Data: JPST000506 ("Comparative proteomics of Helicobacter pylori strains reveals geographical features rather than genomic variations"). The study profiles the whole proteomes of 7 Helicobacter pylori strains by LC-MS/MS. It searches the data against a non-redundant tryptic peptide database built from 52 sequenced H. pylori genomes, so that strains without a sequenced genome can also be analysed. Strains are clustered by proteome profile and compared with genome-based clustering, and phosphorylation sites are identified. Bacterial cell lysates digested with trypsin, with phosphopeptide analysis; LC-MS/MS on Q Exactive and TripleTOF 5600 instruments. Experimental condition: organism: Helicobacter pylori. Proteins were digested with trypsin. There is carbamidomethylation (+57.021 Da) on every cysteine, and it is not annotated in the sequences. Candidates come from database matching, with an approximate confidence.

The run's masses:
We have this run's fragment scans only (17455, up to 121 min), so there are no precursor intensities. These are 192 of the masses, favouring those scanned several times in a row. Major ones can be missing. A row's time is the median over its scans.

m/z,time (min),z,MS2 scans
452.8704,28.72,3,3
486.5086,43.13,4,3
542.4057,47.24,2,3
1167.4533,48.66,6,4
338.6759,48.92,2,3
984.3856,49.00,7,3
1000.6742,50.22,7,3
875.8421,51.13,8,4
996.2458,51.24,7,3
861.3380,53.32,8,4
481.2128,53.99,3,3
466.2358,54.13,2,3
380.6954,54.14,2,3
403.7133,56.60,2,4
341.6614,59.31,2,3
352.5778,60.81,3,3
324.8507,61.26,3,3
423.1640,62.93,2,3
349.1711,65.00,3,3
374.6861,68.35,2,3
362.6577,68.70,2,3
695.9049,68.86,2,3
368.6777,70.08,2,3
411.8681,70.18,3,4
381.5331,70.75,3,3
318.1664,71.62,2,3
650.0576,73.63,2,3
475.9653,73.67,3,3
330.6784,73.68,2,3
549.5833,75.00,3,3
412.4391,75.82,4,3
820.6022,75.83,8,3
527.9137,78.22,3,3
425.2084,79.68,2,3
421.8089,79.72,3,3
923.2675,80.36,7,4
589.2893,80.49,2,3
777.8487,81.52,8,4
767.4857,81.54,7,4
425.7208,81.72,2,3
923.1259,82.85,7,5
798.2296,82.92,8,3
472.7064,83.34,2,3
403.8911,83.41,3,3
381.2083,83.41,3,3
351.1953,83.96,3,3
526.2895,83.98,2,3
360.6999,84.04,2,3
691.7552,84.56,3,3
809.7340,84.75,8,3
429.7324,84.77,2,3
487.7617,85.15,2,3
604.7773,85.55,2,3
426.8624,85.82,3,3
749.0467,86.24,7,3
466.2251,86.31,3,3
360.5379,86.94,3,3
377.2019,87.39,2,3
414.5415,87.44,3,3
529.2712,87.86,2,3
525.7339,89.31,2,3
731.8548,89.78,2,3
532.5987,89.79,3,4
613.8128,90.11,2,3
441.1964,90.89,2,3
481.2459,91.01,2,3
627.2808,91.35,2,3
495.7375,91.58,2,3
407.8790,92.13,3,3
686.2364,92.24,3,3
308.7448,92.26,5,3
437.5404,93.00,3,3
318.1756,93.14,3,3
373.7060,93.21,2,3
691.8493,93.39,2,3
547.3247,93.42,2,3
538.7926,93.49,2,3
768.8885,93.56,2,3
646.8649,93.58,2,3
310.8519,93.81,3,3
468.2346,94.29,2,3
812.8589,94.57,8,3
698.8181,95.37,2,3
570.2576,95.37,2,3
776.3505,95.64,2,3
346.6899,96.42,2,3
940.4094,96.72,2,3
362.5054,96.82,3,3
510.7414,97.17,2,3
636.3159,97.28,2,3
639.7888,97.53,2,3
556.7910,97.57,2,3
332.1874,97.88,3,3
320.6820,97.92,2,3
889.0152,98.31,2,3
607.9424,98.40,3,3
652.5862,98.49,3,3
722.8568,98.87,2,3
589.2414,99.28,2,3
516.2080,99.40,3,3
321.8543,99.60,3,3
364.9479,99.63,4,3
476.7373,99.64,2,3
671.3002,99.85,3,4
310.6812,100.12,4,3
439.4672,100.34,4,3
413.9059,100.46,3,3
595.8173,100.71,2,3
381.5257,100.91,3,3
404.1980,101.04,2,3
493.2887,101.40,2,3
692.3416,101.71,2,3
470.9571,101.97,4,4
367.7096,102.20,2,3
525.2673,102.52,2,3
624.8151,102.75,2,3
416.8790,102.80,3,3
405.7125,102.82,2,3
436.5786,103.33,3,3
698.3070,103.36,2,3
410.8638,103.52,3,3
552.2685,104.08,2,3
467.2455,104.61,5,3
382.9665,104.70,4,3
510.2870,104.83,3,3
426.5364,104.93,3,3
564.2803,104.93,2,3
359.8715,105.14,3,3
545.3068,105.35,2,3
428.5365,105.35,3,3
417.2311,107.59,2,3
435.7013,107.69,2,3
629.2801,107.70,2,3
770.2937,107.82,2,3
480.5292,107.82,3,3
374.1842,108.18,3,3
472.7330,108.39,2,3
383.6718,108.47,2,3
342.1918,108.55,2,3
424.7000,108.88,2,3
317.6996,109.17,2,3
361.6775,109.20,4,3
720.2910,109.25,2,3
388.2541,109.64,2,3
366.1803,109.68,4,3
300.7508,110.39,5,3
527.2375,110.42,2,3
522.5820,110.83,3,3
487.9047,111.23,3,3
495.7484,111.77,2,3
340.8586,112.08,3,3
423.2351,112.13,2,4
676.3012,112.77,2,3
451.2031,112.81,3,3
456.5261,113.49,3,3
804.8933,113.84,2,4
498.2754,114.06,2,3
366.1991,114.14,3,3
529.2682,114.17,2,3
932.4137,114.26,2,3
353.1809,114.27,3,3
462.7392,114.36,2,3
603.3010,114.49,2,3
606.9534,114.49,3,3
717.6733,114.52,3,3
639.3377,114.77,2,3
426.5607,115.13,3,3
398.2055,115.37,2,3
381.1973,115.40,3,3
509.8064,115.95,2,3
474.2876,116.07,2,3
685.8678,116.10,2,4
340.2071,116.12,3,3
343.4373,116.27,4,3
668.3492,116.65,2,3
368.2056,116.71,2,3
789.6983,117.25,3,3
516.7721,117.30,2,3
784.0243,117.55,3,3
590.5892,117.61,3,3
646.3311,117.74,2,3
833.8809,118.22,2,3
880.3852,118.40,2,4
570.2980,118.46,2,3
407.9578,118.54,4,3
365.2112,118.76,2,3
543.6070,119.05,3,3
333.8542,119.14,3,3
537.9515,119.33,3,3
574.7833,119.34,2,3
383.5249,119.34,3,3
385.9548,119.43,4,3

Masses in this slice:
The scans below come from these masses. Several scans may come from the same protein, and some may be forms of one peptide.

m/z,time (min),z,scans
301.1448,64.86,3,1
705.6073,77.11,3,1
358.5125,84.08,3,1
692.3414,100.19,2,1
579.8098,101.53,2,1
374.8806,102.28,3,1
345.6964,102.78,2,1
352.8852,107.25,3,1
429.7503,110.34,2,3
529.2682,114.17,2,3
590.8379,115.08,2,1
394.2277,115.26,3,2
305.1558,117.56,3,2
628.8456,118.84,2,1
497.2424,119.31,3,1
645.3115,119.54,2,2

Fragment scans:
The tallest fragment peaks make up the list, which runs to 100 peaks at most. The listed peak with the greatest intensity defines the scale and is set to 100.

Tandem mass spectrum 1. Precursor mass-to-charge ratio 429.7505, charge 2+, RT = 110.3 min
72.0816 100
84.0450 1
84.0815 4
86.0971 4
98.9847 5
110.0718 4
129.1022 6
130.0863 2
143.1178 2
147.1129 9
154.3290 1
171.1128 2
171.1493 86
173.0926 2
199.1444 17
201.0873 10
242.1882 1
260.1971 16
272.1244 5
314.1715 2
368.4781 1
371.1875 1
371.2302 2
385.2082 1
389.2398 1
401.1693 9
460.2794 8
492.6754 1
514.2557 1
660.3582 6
Shortlist:
1) VVAEAELK	99%
Peak identities: y1 = 147.1129, y2 = 260.1971, y3 = 389.2398, y4 = 460.2794, y6 = 660.3582, b2 = 199.1444, y1-H2O = 129.1022, y1-NH3 = 130.0863, y3-H2O = 371.2302, a2 = 171.1493, a3 = 242.1882, internal VA-CO = 143.1178, internal VA = 171.1128, internal AE-CO = 173.0926, internal AE = 201.0873, internal AEA = 272.1244, internal AEL = 314.1715, internal AEAE = 401.1693, V immonium = 72.0816, E-H2O immonium = 84.0450, K-NH3 immonium = 84.0815, L/I immonium = 86.0971

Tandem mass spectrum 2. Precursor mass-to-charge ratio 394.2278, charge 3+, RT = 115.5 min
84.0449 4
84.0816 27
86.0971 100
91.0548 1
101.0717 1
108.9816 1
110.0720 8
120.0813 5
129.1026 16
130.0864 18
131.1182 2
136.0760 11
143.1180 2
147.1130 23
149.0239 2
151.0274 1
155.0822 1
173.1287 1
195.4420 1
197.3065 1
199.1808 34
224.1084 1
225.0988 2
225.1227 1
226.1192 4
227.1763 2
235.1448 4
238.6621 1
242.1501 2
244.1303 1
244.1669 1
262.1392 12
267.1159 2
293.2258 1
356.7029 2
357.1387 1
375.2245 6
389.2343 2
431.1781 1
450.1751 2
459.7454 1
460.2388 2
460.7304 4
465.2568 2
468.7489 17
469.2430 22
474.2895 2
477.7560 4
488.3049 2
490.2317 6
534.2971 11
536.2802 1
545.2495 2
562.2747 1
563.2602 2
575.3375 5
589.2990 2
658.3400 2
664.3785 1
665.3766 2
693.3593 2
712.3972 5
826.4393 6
Shortlist:
1) IIQNHSIIDK	99%
Peak identities: y1 = 147.1130, y2 = 262.1392, y3 = 375.2245, y4 = 488.3049, y5 = 575.3375, y6 = 712.3972, y6++ = 356.7029, y7 = 826.4393, y8++ = 477.7560, y9++ = 534.2971, b2 = 227.1763, b6 = 693.3593, y1-H2O = 129.1026, y1-NH3 = 130.0864, y2-H2O = 244.1303, y8-H2O++ = 468.7489, y8-NH3++ = 469.2430, b5-NH3 = 589.2990, a2 = 199.1808, a6 = 665.3766, internal HS = 225.0988, internal IQ = 242.1501, Q-NH3 immonium = 84.0449, K-NH3 immonium = 84.0816, L/I immonium = 86.0971, Q immonium = 101.0717, H immonium = 110.0720

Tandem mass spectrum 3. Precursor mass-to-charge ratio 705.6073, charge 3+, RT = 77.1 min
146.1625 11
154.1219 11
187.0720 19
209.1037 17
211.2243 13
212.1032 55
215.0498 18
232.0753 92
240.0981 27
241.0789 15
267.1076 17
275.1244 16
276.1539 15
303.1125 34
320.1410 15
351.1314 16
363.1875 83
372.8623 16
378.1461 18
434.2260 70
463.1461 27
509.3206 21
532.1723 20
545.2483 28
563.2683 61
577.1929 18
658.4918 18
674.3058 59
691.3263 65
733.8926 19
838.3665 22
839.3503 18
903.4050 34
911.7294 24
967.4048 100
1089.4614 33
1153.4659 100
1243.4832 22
Shortlist:
1) ACACNEQQGEEM[+15.9949]QEASEK	99%
Peak identities: y2 = 276.1539, y3 = 363.1875, y4 = 434.2260, y5 = 563.2683, y6 = 691.3263, y7 = 838.3665, y8 = 967.4048, y10 = 1153.4659, b2 = 232.0753, b3 = 303.1125, b4 = 463.1461, b5 = 577.1929, y4-NH3++ = 209.1037, y6-NH3 = 674.3058, y8-CH4SO = 903.4050, internal GE = 187.0720

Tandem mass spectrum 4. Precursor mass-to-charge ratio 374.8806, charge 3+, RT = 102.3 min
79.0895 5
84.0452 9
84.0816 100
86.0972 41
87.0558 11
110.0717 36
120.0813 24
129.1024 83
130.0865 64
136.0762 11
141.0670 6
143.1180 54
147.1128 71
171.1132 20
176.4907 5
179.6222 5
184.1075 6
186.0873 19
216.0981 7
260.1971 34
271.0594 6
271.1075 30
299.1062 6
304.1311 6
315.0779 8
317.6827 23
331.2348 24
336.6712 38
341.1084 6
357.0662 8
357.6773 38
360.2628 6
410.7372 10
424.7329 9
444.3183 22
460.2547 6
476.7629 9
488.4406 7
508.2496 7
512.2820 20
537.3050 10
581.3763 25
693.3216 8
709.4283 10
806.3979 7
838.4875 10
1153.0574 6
Shortlist:
1) VANEQHIALK	99%
Peak identities: y1 = 147.1128, y2 = 260.1971, y3 = 331.2348, y4 = 444.3183, y5 = 581.3763, y6 = 709.4283, y7 = 838.4875, y8++ = 476.7629, y9++ = 512.2820, b2 = 171.1132, y1-H2O = 129.1024, y1-NH3 = 130.0865, y7-H2O++ = 410.7372, a2 = 143.1180, internal AN = 186.0873, internal EQHI = 508.2496, E-H2O immonium = 84.0452, K-NH3 immonium = 84.0816, L/I immonium = 86.0972, N immonium = 87.0558, H immonium = 110.0717

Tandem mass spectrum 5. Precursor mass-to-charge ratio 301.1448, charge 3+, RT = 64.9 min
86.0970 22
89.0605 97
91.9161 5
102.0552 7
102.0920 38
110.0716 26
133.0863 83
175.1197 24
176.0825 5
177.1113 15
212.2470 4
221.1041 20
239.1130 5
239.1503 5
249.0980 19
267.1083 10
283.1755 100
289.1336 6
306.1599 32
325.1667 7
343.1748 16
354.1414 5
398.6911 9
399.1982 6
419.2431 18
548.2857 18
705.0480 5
Shortlist:
1) SEHEIMR	99%
Peak identities: y1 = 175.1197, y2 = 306.1599, y3 = 419.2431, y4 = 548.2857, y5++ = 343.1748, b3 = 354.1414, y2-NH3 = 289.1336, y6-H2O++ = 398.6911, L/I immonium = 86.0970, E immonium = 102.0552, H immonium = 110.0716

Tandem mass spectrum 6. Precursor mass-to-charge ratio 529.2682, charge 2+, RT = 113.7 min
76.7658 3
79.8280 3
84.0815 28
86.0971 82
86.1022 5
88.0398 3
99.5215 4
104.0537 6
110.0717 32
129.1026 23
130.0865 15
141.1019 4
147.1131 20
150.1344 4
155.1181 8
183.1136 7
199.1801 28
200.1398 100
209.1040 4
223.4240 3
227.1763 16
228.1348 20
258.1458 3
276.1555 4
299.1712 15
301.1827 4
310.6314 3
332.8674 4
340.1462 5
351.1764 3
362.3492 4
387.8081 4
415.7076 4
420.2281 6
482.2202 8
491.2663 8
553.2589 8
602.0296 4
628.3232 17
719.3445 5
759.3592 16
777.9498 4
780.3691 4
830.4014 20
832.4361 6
Shortlist:
1) NIAMHAAAMK	99%
Peak identities: y1 = 147.1131, y4 = 420.2281, y5 = 491.2663, y6 = 628.3232, y7 = 759.3592, y8 = 830.4014, y8++ = 415.7076, b2 = 228.1348, b3 = 299.1712, y1-H2O = 129.1026, y1-NH3 = 130.0865, a2 = 200.1398, internal HA = 209.1040, internal AMH = 340.1462, internal HAAA = 351.1764, K-NH3 immonium = 84.0815, L/I immonium = 86.0971, M immonium = 104.0537, H immonium = 110.0717

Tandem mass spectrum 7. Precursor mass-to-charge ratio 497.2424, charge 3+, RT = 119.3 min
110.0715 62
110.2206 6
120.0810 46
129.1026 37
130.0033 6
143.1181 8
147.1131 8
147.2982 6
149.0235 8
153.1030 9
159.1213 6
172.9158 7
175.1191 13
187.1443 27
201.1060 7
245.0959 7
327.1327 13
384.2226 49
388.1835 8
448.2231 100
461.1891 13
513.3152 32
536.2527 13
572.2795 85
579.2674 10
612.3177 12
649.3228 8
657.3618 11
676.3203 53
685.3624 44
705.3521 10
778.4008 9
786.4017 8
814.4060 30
Shortlist:
1) ARESQLEPMPM[+15.9949]GK	98%
Peak identities: y1 = 147.1131, y4 = 448.2231, y5 = 579.2674, y6 = 676.3203, b5 = 572.2795, b6 = 685.3624, b7 = 814.4060, y1-H2O = 129.1026, y4-CH4SO = 384.2226, y6-CH4SO = 612.3177, internal PM[+15.9949] = 245.0959

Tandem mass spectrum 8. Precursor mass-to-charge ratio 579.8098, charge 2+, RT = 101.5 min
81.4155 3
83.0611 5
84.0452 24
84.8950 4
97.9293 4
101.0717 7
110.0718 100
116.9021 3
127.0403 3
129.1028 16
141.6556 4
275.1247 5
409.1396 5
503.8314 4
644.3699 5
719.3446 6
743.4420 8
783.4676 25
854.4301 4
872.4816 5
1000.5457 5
Shortlist:
1) ASQEVQANALK	90%
Peak identities: y6 = 644.3699, y7 = 743.4420, y8 = 872.4816, y9 = 1000.5457, y1-H2O = 129.1028, E-H2O immonium = 84.0452, Q immonium = 101.0717

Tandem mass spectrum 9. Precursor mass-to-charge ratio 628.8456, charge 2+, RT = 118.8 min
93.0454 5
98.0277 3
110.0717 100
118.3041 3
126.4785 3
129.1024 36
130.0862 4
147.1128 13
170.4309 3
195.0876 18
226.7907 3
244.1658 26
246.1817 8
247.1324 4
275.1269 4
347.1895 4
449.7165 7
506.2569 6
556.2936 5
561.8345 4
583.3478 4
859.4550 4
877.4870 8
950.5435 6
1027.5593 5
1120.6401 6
Shortlist:
1) KTDELSSHLVK	99%
Peak identities: y1 = 147.1128, y2 = 246.1817, y5 = 583.3478, y9 = 1027.5593, b8++ = 449.7165, b9++ = 506.2569, y1-H2O = 129.1024, y1-NH3 = 130.0862, y10-NH3++ = 556.2936, H immonium = 110.0717

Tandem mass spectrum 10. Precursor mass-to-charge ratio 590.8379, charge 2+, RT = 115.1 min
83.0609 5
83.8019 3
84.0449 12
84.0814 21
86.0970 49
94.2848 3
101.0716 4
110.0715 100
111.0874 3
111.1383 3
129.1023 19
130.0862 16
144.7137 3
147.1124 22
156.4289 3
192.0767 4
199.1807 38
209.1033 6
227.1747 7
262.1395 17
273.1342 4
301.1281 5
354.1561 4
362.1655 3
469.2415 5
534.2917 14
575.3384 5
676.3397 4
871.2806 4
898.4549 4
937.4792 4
Same neutral mass as scan 2, at another charge and at about the same time. The peaks in common include that scan's b2, y1, y2, y5 and y9++.
Shortlist:
1) IIQNHSIIDK	98%
Peak identities: y1 = 147.1124, y2 = 262.1395, y5 = 575.3384, y9++ = 534.2917, b2 = 227.1747, y1-H2O = 129.1023, y1-NH3 = 130.0862, y8-NH3 = 937.4792, y8-NH3++ = 469.2415, b6-NH3 = 676.3397, a2 = 199.1807, Q-NH3 immonium = 84.0449, K-NH3 immonium = 84.0814, L/I immonium = 86.0970, Q immonium = 101.0716, H immonium = 110.0715

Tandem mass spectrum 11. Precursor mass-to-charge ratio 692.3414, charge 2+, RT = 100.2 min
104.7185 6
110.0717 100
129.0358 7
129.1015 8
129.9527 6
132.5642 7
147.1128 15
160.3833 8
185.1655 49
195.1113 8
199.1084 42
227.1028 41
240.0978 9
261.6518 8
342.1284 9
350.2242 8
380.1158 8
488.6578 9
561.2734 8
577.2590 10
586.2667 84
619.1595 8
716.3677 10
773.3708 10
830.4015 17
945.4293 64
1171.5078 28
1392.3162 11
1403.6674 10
Shortlist: unidentified

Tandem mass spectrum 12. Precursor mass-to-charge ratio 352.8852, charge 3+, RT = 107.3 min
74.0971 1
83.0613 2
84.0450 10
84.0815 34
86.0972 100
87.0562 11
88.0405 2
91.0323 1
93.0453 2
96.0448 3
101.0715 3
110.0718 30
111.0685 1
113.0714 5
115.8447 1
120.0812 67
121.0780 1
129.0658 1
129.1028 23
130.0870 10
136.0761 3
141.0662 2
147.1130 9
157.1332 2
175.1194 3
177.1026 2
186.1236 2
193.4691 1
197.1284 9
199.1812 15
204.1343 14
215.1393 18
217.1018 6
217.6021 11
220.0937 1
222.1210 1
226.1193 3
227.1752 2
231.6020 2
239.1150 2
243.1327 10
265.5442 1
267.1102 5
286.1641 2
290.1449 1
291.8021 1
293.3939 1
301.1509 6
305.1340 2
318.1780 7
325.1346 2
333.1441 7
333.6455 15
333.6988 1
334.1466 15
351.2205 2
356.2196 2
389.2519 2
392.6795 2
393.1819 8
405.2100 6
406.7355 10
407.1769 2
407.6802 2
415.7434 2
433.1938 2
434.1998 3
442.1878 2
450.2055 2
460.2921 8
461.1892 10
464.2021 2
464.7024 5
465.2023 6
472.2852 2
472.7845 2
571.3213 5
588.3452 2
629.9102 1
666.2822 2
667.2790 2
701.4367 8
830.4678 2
Shortlist:
1) IIELQANKK	99%
Peak identities: y1 = 147.1130, y3 = 389.2519, y4 = 460.2921, y5 = 588.3452, y6 = 701.4367, y6++ = 351.2205, y7 = 830.4678, y7++ = 415.7434, y8++ = 472.2852, b2 = 227.1752, b3 = 356.2196, y1-H2O = 129.1028, y1-NH3 = 130.0870, y5-NH3 = 571.3213, y5-NH3++ = 286.1641, y7-H2O++ = 406.7355, a2 = 199.1812, E-H2O immonium = 84.0450, K-NH3 immonium = 84.0815, L/I immonium = 86.0972, N immonium = 87.0562, Q immonium = 101.0715, y8++ M+1 = 472.7845

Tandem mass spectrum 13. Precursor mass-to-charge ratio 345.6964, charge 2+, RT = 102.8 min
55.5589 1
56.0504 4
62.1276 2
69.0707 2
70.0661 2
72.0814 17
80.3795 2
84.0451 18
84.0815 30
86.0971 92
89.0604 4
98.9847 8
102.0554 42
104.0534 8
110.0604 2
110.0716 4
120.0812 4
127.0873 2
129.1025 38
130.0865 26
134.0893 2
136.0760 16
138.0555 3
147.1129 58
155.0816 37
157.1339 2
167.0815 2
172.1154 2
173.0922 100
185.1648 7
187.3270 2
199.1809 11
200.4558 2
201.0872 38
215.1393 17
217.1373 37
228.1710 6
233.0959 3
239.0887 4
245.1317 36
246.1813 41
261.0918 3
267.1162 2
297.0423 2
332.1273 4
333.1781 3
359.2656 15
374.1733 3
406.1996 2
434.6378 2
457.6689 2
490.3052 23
Shortlist: unassigned

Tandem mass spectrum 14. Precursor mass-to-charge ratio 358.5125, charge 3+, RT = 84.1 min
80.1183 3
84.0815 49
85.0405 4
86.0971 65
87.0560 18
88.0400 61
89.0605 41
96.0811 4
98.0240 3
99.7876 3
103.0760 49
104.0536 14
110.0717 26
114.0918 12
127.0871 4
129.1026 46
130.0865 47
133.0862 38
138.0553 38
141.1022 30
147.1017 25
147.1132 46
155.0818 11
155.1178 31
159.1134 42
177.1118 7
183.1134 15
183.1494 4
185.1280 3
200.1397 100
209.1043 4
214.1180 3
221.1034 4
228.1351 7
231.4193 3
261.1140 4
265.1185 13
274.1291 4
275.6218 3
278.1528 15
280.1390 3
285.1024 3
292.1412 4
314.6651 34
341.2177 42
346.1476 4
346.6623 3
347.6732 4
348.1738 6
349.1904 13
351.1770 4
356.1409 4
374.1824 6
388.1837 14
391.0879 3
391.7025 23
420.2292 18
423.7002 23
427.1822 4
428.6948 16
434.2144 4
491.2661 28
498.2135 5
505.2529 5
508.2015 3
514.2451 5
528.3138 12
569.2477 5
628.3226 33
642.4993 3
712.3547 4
Relative to scan 6, the neutral mass is about 15.99 Da heavier. Shared peaks include scan 6's b2, y1, y4, y5 and y6. Shifted by that mass, divided by the ion's charge: that scan's y8++ to 423.7002.
Shortlist:
1) NIAM[+15.9949]HAAAMK	99%
Peak identities: y1 = 147.1132, y2 = 278.1528, y3 = 349.1904, y4 = 420.2292, y5 = 491.2661, y6 = 628.3226, y6++ = 314.6651, y7++ = 388.1837, y8++ = 423.7002, b2 = 228.1351, b5++ = 292.1412, y1-H2O = 129.1026, y1-NH3 = 130.0865, y8-CH4SO++ = 391.7025, a1 = 87.0560, a2 = 200.1397, internal IA = 185.1280, internal HA = 209.1043, internal AAA = 214.1180, internal HAA = 280.1390, internal M[+15.9949]H = 285.1024, internal HAAA = 351.1770, internal AM[+15.9949]H = 356.1409, K-NH3 immonium = 84.0815, L/I immonium = 86.0971, M immonium = 104.0536, H immonium = 110.0717

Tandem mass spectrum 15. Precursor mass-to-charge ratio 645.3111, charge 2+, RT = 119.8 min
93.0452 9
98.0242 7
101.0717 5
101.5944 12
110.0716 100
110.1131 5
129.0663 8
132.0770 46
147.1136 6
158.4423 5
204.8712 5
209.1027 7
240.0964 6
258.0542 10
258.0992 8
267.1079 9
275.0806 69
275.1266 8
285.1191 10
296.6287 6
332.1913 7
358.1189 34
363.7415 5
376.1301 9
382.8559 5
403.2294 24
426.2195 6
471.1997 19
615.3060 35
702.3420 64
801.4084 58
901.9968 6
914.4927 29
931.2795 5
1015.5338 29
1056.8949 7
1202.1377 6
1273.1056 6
Shortlist:
1) QMEEQQLANAK	60%
Peak identities: y1 = 147.1136, y3 = 332.1913, y4 = 403.2294, a1 = 101.0717

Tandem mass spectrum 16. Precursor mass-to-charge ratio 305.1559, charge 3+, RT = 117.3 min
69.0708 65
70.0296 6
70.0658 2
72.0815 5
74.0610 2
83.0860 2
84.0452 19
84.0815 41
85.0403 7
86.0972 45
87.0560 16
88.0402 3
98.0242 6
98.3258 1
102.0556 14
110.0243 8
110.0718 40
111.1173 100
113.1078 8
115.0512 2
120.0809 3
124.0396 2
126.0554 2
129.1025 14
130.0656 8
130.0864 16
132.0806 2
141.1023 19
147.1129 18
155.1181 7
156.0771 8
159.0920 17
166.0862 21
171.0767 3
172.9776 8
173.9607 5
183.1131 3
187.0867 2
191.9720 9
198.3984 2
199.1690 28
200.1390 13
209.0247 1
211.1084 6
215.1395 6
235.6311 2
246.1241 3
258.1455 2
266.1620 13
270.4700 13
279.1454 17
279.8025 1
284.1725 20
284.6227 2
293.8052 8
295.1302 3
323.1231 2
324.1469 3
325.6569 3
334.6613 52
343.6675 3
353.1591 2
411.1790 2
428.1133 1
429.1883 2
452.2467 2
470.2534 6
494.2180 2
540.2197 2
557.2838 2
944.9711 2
Shortlist:
1) NLESWHK	85%
Peak identities: y1 = 147.1129, y1++ = 74.0610, y2 = 284.1725, y3 = 470.2534, y3++ = 235.6311, y4 = 557.2838, y4++ = 279.1454, y5++ = 343.6675, y1-H2O = 129.1025, y1-NH3 = 130.0864, y2-H2O = 266.1620, y5-H2O++ = 334.6613, b2-NH3 = 211.1084, a1 = 87.0560, a2 = 200.1390, internal SWH = 411.1790, internal ESWH = 540.2197, E-H2O immonium = 84.0452, K-NH3 immonium = 84.0815, L/I immonium = 86.0972, E immonium = 102.0556, H immonium = 110.0718, W immonium = 159.0920

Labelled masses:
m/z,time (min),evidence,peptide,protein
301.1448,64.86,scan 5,SEHEIMR,gdhA
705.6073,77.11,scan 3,ACACNEQQGEEM[+15.9949]QEASEK,grpE
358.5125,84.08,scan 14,NIAM[+15.9949]HAAAMK,tsf
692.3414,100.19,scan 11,unassigned,-
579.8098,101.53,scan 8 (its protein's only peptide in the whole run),ASQEVQANALK,a variant or close relative of Tetratricopeptide repeat protein (A0AAC8N121) (rests on one peptide)
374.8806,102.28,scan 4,VANEQHIALK,Aminodeoxyfutalosine nucleosidase (A0AAX0RL35)
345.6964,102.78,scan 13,unassigned,-
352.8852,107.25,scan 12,IIELQANKK,a variant or close relative of fabZ
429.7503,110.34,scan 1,VVAEAELK,fabZ
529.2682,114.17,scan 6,NIAMHAAAMK,tsf
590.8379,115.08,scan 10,IIQNHSIIDK,cagE
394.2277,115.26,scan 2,IIQNHSIIDK,cagE
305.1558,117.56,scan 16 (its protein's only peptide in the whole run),NLESWHK,surE (rests on one peptide)
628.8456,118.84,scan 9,KTDELSSHLVK,Flagellar assembly protein FliH (A0AB36KE81)
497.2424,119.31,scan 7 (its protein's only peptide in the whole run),ARESQLEPMPM[+15.9949]GK,Cytochrome-c peroxidase (A0A438XQ41) (rests on one peptide)
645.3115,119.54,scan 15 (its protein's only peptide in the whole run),QMEEQQLANAK (uncertain),"a variant or close relative of prfA, if the peptide is right (rests on one peptide)"

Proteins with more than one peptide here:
- Scans 1 and 12: 2 peptides of 3-hydroxyacyl-[acyl-carrier-protein] dehydratase FabZ (fabZ, A0A0J8JTU1) or of its close relatives.